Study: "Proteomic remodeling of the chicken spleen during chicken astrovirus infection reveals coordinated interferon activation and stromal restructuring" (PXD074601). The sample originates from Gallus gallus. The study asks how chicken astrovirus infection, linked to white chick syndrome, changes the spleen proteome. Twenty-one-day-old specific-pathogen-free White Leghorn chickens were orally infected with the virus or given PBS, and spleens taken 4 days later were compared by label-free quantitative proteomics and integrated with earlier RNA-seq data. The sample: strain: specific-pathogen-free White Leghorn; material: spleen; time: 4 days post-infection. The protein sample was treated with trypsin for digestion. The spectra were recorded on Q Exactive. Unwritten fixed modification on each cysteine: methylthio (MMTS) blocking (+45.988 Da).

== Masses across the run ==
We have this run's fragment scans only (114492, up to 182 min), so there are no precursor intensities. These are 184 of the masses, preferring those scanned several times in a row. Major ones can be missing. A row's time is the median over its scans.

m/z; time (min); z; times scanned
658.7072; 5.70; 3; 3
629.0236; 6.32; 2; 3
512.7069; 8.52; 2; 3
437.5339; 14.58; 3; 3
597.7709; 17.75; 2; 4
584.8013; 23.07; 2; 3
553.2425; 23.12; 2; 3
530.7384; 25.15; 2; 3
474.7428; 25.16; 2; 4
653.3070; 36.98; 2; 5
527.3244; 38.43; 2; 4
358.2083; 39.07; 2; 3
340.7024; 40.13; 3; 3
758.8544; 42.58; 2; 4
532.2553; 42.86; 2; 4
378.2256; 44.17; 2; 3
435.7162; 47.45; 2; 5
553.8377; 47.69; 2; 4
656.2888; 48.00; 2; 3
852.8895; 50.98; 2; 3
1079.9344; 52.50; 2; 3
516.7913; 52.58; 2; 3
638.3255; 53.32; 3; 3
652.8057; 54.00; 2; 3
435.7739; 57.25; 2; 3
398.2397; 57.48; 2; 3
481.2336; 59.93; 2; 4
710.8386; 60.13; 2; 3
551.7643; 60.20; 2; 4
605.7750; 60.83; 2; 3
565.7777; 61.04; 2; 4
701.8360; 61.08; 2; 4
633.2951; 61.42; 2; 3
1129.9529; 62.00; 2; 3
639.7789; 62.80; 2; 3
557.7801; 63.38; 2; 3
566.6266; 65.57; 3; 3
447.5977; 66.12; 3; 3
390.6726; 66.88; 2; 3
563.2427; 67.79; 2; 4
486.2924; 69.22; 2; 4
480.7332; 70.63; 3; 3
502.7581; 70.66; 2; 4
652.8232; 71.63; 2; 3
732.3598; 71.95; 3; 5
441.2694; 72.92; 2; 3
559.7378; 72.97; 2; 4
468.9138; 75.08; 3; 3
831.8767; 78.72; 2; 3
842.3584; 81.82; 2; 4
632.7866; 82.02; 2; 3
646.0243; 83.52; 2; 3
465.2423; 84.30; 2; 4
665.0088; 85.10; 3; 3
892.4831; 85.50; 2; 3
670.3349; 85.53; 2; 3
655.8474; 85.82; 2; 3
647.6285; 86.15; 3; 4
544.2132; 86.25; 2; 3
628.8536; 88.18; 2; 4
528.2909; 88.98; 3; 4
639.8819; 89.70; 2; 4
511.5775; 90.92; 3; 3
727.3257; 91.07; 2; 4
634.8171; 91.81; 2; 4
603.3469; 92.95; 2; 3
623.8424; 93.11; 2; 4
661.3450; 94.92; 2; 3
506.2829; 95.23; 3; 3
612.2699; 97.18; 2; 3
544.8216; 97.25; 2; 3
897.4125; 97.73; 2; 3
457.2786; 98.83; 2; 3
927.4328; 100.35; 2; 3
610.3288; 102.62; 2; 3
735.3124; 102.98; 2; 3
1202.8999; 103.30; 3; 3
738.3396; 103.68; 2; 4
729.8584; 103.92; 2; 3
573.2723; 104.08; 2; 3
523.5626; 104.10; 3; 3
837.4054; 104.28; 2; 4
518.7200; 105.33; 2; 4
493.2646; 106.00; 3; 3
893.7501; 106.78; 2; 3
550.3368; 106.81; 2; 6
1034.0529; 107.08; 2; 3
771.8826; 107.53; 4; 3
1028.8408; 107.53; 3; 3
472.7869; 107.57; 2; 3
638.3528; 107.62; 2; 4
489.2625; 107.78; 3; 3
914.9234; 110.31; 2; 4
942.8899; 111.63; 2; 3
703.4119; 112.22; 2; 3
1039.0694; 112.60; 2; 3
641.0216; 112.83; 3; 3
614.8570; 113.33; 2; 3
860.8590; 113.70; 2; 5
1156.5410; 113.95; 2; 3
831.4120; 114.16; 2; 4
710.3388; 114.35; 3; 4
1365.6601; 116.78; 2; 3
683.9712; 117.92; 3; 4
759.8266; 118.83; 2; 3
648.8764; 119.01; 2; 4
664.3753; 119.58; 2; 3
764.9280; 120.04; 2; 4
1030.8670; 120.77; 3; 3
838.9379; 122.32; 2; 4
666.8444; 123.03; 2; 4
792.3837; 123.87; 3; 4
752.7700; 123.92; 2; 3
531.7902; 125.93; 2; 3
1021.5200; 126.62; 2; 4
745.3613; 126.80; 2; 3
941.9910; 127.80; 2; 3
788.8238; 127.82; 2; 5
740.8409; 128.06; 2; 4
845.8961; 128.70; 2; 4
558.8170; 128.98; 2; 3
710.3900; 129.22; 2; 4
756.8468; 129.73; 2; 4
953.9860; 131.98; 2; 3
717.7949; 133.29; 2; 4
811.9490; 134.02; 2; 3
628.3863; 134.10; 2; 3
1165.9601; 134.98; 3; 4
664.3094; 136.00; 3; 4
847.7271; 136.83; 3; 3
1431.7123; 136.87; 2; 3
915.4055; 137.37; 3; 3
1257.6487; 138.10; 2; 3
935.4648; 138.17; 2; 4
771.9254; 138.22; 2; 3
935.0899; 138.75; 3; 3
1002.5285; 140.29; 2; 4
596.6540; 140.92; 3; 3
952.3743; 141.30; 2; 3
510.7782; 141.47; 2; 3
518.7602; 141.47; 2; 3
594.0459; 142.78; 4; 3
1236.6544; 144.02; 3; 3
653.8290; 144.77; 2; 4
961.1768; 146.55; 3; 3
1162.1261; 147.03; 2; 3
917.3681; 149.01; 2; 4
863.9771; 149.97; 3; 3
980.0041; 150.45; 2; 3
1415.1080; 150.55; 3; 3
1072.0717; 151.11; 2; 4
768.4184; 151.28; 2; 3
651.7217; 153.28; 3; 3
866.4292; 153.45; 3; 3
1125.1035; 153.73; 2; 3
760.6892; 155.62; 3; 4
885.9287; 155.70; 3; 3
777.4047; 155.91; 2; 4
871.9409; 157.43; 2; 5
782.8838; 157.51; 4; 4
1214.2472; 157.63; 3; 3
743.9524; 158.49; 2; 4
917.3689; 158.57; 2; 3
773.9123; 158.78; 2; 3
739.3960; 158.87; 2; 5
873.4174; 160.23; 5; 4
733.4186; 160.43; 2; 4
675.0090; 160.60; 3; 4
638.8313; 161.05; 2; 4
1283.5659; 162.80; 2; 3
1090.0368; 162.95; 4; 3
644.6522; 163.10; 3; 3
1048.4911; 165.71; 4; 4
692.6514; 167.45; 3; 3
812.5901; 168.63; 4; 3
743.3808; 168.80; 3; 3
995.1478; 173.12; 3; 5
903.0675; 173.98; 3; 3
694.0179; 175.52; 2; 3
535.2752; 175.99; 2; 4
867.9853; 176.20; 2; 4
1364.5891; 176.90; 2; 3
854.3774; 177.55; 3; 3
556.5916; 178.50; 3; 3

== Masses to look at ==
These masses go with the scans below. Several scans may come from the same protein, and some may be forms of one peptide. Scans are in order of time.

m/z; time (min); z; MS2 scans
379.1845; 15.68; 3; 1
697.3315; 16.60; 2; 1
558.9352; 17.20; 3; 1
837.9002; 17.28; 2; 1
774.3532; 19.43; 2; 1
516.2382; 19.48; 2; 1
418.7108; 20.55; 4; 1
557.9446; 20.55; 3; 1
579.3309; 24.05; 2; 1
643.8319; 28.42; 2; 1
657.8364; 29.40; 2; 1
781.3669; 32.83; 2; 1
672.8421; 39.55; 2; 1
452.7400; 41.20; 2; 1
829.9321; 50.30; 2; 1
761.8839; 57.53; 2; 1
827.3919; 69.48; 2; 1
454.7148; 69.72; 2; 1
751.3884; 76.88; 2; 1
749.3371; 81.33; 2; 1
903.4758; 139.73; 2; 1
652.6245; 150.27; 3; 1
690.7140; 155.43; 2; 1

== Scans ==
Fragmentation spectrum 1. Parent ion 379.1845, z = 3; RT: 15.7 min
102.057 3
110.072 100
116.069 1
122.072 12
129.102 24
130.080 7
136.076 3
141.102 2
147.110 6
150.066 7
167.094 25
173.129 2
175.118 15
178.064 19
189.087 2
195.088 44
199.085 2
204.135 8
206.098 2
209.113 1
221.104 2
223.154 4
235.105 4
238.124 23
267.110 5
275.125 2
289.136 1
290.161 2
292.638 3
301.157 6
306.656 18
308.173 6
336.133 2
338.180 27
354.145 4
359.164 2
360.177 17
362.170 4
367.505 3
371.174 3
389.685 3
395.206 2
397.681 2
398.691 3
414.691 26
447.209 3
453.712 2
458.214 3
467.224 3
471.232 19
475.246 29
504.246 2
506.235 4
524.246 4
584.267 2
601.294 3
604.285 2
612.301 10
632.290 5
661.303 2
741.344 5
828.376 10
Best match: GHISEHHYR, 99%
Peaks accounted for:
Imm-H 110.072
b2 195.088
y3 475.246
y2 338.180
y6(2+) 414.691
a2 167.094
y3(2+) 238.124
y7(2+) 471.232
y4(2+) 306.656
y8(3+) 360.177
y1 175.118
y6 828.376
y4 612.301
b3 308.173
y5 741.344
internal EH 267.110
y5-H2O(2+) 362.170
b5-H2O 506.235
b5 524.246
internal HISE 467.224
y5(2+) 371.174
Imm-Y 136.076
y3-NH3 458.214
b4 395.206
b6 661.303
internal HH 275.125
b3-H2O 290.161

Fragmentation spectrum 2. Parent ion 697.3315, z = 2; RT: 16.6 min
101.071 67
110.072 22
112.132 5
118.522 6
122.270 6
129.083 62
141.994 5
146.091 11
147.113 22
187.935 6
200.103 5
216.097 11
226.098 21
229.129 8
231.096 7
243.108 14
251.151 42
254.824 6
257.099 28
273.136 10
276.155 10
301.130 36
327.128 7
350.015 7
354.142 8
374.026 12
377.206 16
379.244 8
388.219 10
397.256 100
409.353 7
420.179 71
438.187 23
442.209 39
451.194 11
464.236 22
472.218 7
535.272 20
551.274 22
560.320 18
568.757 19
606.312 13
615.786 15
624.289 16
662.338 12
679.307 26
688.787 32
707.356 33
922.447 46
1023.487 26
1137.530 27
Best match: GAQNTSQTAASTEK, 99%
Peaks accounted for:
a2 101.071
y9 922.447
y7 707.356
y11 1137.530
y10 1023.487
y1 147.113
y4 464.236
y5 535.272
y3 377.206
y12-H2O(2+) 624.289
y6 606.312
y2 276.155
a3 229.129
b4-NH3 354.142
b5 472.218

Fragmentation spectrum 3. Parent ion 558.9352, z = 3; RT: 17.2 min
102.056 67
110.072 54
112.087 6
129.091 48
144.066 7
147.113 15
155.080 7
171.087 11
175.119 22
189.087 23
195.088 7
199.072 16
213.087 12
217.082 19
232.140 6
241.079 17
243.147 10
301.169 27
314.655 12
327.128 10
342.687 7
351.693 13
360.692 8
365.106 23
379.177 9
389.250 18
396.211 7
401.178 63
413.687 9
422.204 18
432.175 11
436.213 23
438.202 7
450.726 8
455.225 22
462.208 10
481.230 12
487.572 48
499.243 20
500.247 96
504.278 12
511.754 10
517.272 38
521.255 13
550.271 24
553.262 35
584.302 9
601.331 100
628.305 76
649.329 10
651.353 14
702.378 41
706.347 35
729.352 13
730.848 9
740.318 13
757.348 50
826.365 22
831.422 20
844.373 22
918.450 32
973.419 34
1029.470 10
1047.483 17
Best match: REDVQESETPDNKK, 99%
Peaks accounted for:
y5 601.331
b4 500.247
b5 628.305
Imm-E 102.056
b3 401.178
b6 757.348
y6 702.378
parent-NH3(3+) 553.262
b8 973.419
y8 918.450
y5(2+) 301.169
internal ES-CO 189.087
b7 844.373
internal PDNK 455.225
b7-H2O 826.365
y7 831.422
internal ES 217.082
y3 389.250
internal ES-H2O 199.072
y1 147.113
y6(2+) 351.693
a6 729.352
b6-NH3 740.318
internal PD 213.087
y4 504.278
b5(2+) 314.655
internal NK 243.147
internal PDN 327.128
y5-NH3 584.302
b6(2+) 379.177
b7-H2O(2+) 413.687
y8-H2O(2+) 450.726
y6-H2O(2+) 342.687
Imm-R-NH3 112.087

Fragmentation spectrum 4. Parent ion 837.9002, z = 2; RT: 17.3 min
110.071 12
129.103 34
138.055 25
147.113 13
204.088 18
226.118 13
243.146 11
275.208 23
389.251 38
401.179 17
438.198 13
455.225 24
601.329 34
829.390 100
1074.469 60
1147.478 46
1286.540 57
The same neutral mass as scan 3, in a different charge state and at about the same time. Recurring here: that scan's b3, y1, y3 and y5.
Best match: REDVQESETPDNKK, 90%
Peaks accounted for:
parent-NH3(2+) 829.390
b9 1074.469
b11 1286.540
y3 389.251
y5 601.329
y1-H2O 129.103
internal PDNK 455.225
y2 275.208
b3 401.179
y1 147.113
internal NK 243.146

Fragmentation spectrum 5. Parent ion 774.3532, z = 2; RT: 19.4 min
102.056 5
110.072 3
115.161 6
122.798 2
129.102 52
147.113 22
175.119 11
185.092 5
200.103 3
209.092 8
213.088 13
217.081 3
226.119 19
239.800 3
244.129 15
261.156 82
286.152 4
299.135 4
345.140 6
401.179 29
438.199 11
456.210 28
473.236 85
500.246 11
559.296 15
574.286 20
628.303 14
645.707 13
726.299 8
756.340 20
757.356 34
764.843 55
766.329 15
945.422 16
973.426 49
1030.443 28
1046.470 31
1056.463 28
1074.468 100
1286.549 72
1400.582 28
Best match: REDVQESETPDNK at M+1, 99%
Peaks accounted for:
b9 1074.468
y4 473.236
y2 261.156
b11 1286.549
parent-H2O(2+) 764.843
y1-H2O 129.102
b8 973.426
b6 757.356
a9 1046.470
b3 401.179
y4-NH3 456.210
b12 1400.582
b9-H2O 1056.463
y9-NH3 1030.443
y1 147.113
y5 574.286
y2-NH3 244.129
b5 628.303
internal PD 213.088
b4 500.246
internal QES 345.140
Imm-E 102.056
internal PD-CO 185.092
b2 286.152
internal ES 217.081

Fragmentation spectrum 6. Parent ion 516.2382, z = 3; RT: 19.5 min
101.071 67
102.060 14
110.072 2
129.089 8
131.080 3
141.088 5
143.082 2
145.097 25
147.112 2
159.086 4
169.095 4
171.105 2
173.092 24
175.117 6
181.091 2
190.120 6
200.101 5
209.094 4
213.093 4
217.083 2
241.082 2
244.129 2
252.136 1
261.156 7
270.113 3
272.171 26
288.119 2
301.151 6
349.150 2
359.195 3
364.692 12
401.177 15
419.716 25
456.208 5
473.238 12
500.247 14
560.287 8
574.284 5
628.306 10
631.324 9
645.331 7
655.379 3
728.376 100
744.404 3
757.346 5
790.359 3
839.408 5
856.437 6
Against scan 3, the neutral mass is about 128.09 Da lighter. Shared peaks include scan 3's b3, b4, b5, b6 and y1. Moved by the same mass: that scan's y3 to 261.156 (y2 here), y5 to 473.238 (y4 here), y6 to 574.284 (y5 here), y8 to 790.359 (y7 here).
Best match: REDVQESETPDNK, 99%
Peaks accounted for:
Imm-Q 101.071
b3 401.177
b4 500.247
y4 473.238
b5 628.306
y2 261.156
y4-NH3 456.208
y5 574.284
b6 757.346
y7 790.359
y2(2+) 131.080
y1 147.112
y2-NH3 244.129

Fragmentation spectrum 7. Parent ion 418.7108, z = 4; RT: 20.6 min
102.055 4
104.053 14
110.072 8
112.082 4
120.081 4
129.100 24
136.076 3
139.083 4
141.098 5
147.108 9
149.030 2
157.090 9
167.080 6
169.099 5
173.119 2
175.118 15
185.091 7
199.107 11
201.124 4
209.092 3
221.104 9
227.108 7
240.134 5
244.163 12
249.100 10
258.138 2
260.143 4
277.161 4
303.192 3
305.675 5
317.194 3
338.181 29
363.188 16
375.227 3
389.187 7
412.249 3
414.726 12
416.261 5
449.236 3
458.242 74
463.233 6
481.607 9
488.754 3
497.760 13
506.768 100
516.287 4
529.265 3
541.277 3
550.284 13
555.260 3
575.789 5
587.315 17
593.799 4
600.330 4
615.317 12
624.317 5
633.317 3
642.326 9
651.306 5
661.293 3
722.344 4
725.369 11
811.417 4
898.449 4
Best match: MKEPSSPSGRPQSQR, 99%
Peaks accounted for:
y9(2+) 506.768
y8(2+) 458.242
y9(3+) 338.181
y1 175.118
Imm-M 104.053
y10(2+) 550.284
y9-H2O(2+) 497.760
y5 615.317
y7(2+) 414.726
y12(2+) 642.326
internal PS 185.091
b3 389.187
internal PS-H2O 167.080
y8-NH3 898.449
Imm-E 102.055
y11(2+) 593.799
b2 260.143
y7-NH3 811.417
y10-H2O(2+) 541.277
y8-H2O(2+) 449.236
b5-H2O 555.260
y12-H2O(2+) 633.317

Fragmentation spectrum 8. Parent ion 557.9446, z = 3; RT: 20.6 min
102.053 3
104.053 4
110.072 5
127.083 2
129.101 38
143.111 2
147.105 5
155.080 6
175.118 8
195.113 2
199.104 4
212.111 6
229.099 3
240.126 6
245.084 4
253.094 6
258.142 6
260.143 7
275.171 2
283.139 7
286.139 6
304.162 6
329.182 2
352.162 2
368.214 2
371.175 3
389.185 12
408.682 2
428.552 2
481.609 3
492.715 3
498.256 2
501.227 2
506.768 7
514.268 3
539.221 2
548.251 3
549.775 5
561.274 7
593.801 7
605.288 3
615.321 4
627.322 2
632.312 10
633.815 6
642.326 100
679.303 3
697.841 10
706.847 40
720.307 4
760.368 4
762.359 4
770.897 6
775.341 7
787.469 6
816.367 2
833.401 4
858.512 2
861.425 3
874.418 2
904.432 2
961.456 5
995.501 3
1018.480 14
The same neutral mass as scan 7, in a different charge state and at about the same time. Shared peaks include that scan's b2, b3, y1, y5, y9(2+), y11(2+) and y12(2+).
Best match: MKEPSSPSGRPQSQR, 99%
Peaks accounted for:
y12(2+) 642.326
y13(2+) 706.847
b3 389.185
y13-H2O(2+) 697.841
y1 175.118
y9(2+) 506.768
y11(2+) 593.801
b2 260.143
y14(2+) 770.897
y12-NH3(2+) 633.815
Imm-M 104.053
y5 615.321
b3-H2O 371.175
y14(3+) 514.268
y9-NH3 995.501
y12(3+) 428.552
y9-NH3(2+) 498.256

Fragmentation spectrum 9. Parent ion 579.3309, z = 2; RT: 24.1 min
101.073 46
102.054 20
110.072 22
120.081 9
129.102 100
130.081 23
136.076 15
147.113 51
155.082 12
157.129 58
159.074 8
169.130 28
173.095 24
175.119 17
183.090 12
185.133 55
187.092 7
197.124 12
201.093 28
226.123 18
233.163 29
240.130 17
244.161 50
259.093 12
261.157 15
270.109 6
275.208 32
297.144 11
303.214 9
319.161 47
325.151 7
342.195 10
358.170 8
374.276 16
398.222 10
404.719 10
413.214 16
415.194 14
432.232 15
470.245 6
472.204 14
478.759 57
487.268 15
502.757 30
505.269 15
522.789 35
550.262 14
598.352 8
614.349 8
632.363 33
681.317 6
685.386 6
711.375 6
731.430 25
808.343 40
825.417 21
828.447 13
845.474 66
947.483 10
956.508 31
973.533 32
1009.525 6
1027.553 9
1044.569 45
Best match: IAQNVEEVKK, 99%
Peaks accounted for:
y1-H2O 129.102
y7 845.474
y8-NH3(2+) 478.759
y1 147.113
y9 1044.569
y9(2+) 522.789
y5 632.363
y8 973.533
y2 275.208
y8-NH3 956.508
y6 731.430
Imm-E 102.054
internal AQNV 413.214
y3 374.276
y8(2+) 487.268
internal NVEE 472.204
y7-NH3 828.447
y5-H2O 614.349

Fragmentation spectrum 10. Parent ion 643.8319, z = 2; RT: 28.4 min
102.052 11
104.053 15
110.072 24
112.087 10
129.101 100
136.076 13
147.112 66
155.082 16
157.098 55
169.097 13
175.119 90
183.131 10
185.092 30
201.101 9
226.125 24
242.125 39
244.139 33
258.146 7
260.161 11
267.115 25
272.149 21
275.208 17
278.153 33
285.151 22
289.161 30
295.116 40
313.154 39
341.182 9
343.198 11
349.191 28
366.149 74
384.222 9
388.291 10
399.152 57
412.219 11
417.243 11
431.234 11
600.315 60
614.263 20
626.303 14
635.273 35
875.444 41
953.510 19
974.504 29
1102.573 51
Best match: SPGAVNDEELKK, 99%
Peaks accounted for:
y1-H2O 129.101
y1 147.112
y11(2+) 600.315
a2 157.098
y10 1102.573
y7 875.444
b4 313.154
b2 185.092
y8 974.504
y2 275.208
b5 412.219
y3 388.291
a5 384.222

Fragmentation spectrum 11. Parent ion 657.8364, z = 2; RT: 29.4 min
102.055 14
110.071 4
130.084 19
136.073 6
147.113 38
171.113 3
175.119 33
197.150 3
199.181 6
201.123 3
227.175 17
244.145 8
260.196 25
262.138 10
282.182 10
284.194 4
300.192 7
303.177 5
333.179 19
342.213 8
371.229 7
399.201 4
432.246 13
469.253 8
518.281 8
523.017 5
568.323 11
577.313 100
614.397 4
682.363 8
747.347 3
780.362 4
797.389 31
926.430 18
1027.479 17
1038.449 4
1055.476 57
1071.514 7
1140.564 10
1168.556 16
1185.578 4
Best match: RSPGAVNDEELK, 99%
Peaks accounted for:
b10 1055.476
y1 147.113
b8 797.389
y2 260.196
y1-NH3 130.084
b9 926.430
a10 1027.479
b11 1168.556
Imm-E 102.055
b6 568.323
y11-H2O 1140.564
b2 244.145
b5 469.253
b7 682.363
y4 518.281
y3-H2O 371.229
b10-NH3 1038.449
b8(2+) 399.201
b8-NH3 780.362
y6 747.347
internal AV 171.113

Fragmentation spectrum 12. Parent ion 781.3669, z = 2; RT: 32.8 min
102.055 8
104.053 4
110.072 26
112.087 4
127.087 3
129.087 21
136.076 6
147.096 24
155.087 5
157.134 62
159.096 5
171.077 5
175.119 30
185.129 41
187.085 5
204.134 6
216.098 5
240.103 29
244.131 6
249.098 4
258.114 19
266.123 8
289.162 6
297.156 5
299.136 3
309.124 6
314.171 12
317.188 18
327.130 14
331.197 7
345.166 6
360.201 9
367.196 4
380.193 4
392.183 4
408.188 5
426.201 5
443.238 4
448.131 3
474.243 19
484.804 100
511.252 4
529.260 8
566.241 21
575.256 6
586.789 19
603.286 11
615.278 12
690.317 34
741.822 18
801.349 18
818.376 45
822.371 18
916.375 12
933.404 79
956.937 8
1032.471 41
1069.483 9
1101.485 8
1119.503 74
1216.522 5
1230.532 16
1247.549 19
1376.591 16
Best match: AIEQSVDQSENANR at M+1, 99%
Peaks accounted for:
y8 933.404
y10 1119.503
a2 157.134
y7 818.376
y9 1032.471
b2 185.129
y6 690.317
y1 175.119
y4 474.243
y7-NH3 801.349
y11-NH3 1230.532
y8-NH3 916.375
b3 314.171
y11-H2O(2+) 615.278
y5 603.286
y3 360.201
b10-H2O 1069.483
Imm-E 102.055
y10-H2O 1101.485
b5 529.260
y2 289.162
internal QS 216.098
b5-H2O 511.252
Imm-R-NH3 112.087

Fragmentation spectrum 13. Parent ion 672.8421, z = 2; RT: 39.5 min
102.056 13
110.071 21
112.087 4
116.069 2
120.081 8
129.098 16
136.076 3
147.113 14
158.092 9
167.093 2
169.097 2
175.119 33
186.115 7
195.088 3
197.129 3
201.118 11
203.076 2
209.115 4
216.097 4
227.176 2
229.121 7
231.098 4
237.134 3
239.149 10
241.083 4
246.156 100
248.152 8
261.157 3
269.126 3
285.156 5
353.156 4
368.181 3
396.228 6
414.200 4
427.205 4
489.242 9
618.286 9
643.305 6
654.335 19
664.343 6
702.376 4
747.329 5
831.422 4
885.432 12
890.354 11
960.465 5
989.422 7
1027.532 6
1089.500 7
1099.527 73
Best match: VREEEIEVDAR, 99%
Peaks accounted for:
y2 246.156
b9 1099.527
y1 175.119
Imm-E 102.056
b7 885.432
b2-NH3 239.149
y1-NH3 158.092
y9 1089.500
internal EV 229.121
b5 643.305
y8 960.465
y7 831.422
Imm-R-NH3 112.087
y6 702.376

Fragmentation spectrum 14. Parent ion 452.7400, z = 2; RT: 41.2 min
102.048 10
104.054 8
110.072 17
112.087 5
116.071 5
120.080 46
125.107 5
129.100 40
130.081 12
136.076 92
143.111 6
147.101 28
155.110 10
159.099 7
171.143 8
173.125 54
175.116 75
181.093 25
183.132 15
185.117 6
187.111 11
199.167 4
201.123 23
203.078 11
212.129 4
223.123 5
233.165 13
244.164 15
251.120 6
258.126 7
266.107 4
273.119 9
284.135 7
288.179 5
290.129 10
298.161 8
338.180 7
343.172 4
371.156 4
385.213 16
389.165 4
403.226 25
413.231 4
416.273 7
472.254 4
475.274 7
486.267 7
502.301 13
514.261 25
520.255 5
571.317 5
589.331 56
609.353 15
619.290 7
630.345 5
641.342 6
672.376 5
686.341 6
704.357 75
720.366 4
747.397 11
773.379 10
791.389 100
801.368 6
Best match: LSDSVIDR, 98%
Peaks accounted for:
y7 791.389
y6 704.357
y1 175.116
y5 589.331
y3 403.226
b2 201.123
y4 502.301
y7-H2O 773.379
y2-NH3 273.119
y6-H2O 686.341
Imm-R-NH3 112.087
y5-H2O 571.317
internal SDSV 389.165

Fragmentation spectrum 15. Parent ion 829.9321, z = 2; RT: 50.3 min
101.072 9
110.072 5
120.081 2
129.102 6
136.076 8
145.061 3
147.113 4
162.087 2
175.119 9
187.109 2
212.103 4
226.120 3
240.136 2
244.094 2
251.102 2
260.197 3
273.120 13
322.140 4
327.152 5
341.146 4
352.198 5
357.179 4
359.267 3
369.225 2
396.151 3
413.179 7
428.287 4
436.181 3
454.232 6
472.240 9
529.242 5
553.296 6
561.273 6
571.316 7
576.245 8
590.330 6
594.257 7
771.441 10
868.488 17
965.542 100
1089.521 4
Best match: SGQYSAVPPPQAVQTK at M+1, 99%
Peaks accounted for:
y9 965.542
y8 868.488
b3 273.120
y7 771.441
Imm-Q 101.072
Imm-Y 136.076
b6-H2O 576.245
b6 594.257
y1-H2O 129.102
internal PPPQAV 590.330
y1 147.113
internal YSA 322.140
b4 436.181
b2 145.061
internal PQ 226.120
internal YS 251.102

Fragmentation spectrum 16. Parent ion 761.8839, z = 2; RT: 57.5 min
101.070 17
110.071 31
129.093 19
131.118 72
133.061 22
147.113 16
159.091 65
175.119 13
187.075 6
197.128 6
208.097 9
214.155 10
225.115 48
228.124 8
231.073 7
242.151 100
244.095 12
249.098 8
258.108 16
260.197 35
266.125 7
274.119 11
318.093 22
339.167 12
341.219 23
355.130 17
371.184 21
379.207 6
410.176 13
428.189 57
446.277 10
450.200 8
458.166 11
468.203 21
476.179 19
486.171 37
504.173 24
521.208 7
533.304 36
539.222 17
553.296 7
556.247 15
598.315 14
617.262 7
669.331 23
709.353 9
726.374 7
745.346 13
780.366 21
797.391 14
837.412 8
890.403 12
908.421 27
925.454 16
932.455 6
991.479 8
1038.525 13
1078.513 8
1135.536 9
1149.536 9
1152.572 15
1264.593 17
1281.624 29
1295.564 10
Best match: LQENLQQLQHSAN, 99%
Peaks accounted for:
b2 242.151
y4 428.189
Imm-H 110.071
y11 1281.624
y8-NH3 908.421
y6 669.331
y1 133.061
y7-NH3 780.366
b4-NH3 468.203
y5-NH3 539.222
Imm-Q 101.070
y11-NH3 1264.593
y8 925.454
internal QE 258.108
y5 556.247
y10 1152.572
y7 797.391
b5 598.315
y4-H2O 410.176
y9 1038.525
internal EN 244.095
a2 214.155
y10-NH3 1135.536
b6-NH3 709.353
b7-NH3 837.412
b6 726.374
internal QH 266.125
y2-NH3 187.075
internal LQH 379.207

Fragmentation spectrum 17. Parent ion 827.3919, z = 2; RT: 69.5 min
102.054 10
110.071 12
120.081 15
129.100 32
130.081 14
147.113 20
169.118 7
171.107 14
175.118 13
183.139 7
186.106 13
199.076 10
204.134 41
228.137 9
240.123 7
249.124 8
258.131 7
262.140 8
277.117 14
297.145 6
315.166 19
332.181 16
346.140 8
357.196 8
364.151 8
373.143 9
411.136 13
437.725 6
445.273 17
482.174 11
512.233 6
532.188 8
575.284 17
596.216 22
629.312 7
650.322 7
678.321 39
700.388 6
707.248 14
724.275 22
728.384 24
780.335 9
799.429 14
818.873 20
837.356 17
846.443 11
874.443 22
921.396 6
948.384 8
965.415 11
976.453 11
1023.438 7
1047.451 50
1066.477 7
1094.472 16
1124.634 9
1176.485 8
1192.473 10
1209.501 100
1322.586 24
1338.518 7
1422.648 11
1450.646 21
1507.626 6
Best match: RYETQPVCADLQGK, 99%
Peaks accounted for:
b10 1209.501
y2 204.134
b5 678.321
b11 1322.586
b7 874.443
b12 1450.646
parent-NH3(2+) 818.873
y1 147.113
y3-NH3 315.166
y4 445.273
b9 1094.472
y9 976.453
a12 1422.648
a7 846.443
Imm-E 102.054
b10-NH3 1192.473
y7 780.335
internal PVCAD 532.188
b8 1023.438
a9 1066.477
a5 650.322
b7(2+) 437.725
Probable co-eluting peptide: LGGSEDEQIQNACDK (2+, m/z 826.85): y2 262.140, y3 411.136, y4 482.174, y5 596.216, y6 724.275, y7 837.356, y8 965.415

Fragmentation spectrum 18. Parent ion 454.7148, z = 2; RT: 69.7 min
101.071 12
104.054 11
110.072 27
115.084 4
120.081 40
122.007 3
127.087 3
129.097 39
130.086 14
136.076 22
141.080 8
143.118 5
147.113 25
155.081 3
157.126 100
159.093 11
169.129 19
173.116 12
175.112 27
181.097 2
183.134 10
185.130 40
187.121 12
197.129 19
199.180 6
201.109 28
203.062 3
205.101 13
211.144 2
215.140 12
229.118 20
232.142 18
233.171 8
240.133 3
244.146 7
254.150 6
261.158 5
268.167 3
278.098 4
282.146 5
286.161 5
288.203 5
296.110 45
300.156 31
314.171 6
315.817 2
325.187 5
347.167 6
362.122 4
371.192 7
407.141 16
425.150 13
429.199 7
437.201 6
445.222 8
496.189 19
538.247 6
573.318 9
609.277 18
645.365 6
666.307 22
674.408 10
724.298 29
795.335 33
Best match: LADLAECK, 99%
Peaks accounted for:
y2 296.110
b2 185.130
y7 795.335
b3 300.156
y6 724.298
y1 147.113
y4 496.189
y5 609.277
y3-H2O 407.141
y1-NH3 130.086
y3 425.150
internal ADLA 371.192
internal DLAE 429.199
internal LAE 314.171
b3-H2O 282.146
y2-H2O 278.098

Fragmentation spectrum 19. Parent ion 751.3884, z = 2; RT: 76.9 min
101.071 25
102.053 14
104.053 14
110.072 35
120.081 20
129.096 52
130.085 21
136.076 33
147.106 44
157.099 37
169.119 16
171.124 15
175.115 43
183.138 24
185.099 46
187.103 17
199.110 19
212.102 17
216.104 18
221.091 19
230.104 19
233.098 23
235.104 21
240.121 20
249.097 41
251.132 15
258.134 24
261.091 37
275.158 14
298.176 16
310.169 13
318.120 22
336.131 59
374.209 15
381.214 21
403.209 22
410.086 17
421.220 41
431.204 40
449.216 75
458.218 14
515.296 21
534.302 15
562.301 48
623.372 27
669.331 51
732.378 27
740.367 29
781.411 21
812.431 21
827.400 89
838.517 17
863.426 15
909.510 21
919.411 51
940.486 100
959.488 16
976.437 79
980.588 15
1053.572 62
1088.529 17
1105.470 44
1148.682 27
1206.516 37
Best match: (pyro)-QHSIILSAPNPEGR, 99%
Peaks accounted for:
y9 940.486
y8 827.400
b4 449.216
y10 1053.572
b3 336.131
y6 669.331
b5 562.301
a4 421.220
b2 249.097
b4-H2O 431.204
Imm-H 110.072
y7 740.367
Imm-Q 101.071
b3-H2O 318.120
a5 534.302

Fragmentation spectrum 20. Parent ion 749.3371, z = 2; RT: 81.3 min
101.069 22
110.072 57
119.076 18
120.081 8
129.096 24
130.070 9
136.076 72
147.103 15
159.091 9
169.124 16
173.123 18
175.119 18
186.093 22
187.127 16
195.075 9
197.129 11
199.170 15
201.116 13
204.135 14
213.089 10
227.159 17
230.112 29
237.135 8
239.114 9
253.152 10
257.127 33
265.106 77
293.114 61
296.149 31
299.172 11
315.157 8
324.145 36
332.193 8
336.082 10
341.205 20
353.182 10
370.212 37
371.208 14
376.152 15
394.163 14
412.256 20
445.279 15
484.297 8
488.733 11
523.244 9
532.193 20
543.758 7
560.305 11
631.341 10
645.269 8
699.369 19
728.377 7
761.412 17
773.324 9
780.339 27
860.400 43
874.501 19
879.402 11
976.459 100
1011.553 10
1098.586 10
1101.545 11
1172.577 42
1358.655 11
Against scan 17, the neutral mass is about 156.11 Da lighter. Recurring here: scan 17's y2, y4, y7 and y9.
Best match: YETQPVCADLQGK, 99%
Peaks accounted for:
y9 976.459
Imm-Y 136.076
b2 293.114
y7 780.339
internal PVCAD 532.193
y4 445.279
b3-H2O 376.152
b3 394.163
y2 204.135
y9(2+) 488.733
y8 879.402
y5 560.305
internal LQG 299.172
y6 631.341
y3 332.193
y10-H2O(2+) 543.758

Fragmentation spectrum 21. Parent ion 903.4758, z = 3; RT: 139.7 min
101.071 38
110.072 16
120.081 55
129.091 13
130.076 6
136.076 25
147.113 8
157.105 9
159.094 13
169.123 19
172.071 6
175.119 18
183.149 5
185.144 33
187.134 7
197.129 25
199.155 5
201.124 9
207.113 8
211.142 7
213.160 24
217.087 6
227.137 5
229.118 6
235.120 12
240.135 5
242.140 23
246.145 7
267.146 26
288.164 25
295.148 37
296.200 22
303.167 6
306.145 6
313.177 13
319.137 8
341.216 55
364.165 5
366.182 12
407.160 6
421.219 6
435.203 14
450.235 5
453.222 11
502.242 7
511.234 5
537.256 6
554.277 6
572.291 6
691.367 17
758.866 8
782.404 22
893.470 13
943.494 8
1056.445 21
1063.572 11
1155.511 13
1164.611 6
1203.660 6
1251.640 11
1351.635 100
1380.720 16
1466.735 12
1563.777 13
Best match: no confident match

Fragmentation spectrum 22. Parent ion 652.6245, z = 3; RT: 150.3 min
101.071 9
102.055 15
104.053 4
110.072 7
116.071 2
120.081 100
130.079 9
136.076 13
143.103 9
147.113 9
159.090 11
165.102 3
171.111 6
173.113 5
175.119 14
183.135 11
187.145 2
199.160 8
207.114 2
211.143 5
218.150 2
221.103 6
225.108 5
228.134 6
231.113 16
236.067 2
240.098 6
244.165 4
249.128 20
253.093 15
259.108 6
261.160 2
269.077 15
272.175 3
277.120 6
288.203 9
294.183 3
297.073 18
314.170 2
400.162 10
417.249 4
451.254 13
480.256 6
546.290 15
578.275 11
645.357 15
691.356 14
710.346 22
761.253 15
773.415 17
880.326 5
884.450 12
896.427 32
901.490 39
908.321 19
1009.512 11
Best match: DHFMDDFFQQVEEIR, 99%
Peaks accounted for:
Imm-F 120.081
b7 908.321
y6 773.415
Imm-E 102.055
y5 645.357
b2 253.093
y4 546.290
b6 761.253
y1 175.119
y7-NH3 884.450
b3 400.162
Imm-Q 101.071
y2 288.203
Imm-H 110.072
internal QV 228.134
a7 880.326
Imm-M 104.053
y3 417.249

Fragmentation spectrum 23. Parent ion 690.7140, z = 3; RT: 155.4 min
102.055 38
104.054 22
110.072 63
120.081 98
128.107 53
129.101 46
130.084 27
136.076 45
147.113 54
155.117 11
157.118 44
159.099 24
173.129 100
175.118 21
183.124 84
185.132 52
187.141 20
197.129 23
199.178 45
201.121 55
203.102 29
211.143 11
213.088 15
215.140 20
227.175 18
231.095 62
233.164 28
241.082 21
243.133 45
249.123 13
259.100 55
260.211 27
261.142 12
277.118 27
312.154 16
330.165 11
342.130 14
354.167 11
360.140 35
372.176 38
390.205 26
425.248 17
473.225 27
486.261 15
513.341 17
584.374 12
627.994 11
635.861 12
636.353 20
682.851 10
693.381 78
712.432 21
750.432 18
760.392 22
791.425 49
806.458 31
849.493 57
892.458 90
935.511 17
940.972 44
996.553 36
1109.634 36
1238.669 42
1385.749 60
Best match: VTEELIFELFHQAGPVIK, 99%
Peaks accounted for:
a2 173.129
Imm-F 120.081
y12(2+) 693.381
Imm-H 110.072
y12 1385.749
y8 849.493
b2 201.121
y1 147.113
y1-H2O 129.101
y11 1238.669
Imm-E 102.055
internal EEL 372.176
y9 996.553
y10 1109.634
internal TEE 360.140
y14(2+) 806.458
y1-NH3 130.084
internal TEEL 473.225
y7 712.432
y16(2+) 935.511
y5 513.341
y8(2+) 425.248
b3-H2O 312.154
internal TEE-H2O 342.130
y6 584.374
internal EEL-H2O 354.167
b3 330.165

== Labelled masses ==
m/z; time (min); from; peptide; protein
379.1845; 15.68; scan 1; GHISEHHYR; RNA-binding protein 7 (Q5ZLE3)
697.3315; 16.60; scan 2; GAQNTSQTAASTEK; NOLC1
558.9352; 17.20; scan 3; REDVQESETPDNKK; NOLC1
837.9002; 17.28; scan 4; REDVQESETPDNKK; NOLC1
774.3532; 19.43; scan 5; REDVQESETPDNK at M+1; NOLC1
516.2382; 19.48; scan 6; REDVQESETPDNK; NOLC1
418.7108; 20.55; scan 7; MKEPSSPSGRPQSQR; CHCHD3
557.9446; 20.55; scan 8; MKEPSSPSGRPQSQR; CHCHD3
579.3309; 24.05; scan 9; IAQNVEEVKK; STX2
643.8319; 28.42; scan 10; SPGAVNDEELKK; CHCHD3
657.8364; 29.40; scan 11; RSPGAVNDEELK; CHCHD3
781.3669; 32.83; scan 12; AIEQSVDQSENANR at M+1; STX2
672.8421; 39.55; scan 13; VREEEIEVDAR; NOLC1
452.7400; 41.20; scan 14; LSDSVIDR; CHCHD3
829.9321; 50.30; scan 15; SGQYSAVPPPQAVQTK at M+1; NOLC1
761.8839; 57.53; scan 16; LQENLQQLQHSAN; STX12
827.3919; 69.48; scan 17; RYETQPVCADLQGK; CHCHD3
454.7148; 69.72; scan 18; LADLAECK; STX2
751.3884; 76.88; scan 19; (pyro)-QHSIILSAPNPEGR; STX2
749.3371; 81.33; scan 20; YETQPVCADLQGK; CHCHD3
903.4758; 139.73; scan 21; not assigned; -
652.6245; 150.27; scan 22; DHFMDDFFQQVEEIR; STX2
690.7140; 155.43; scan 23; VTEELIFELFHQAGPVIK; RNA-binding protein 7 (Q5ZLE3)

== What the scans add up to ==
- Scans 1 and 23: 2 peptides of RNA-binding protein 7 (RCJMB04_6j1, Q5ZLE3). These scans cover residues 21-38 and 234-242 of its 279 residues.
- Scans 2, 3, 4, 5, 6, 13 and 15: 5 peptides of Nucleolar and coiled-body phosphoprotein 1 (NOLC1, A0A8V0Z6M3). These scans cover residues 268-283, 526-539, 584-597 and 621-631 of its 692 residues.
- Scans 7, 8, 10, 11, 14, 17 and 20: 6 peptides of Coiled-coil-helix-coiled-coil-helix domain containing 3 (CHCHD3, A0A8V0XMW6). These scans cover residues 28-63 and 190-203 of its 241 residues.
- Scans 9, 12, 18, 19 and 22: 5 peptides of Syntaxin-2 (STX2, A0A8V0ZR60). These scans cover residues 5-12, 25-39, 45-68 and 93-106 of its 307 residues.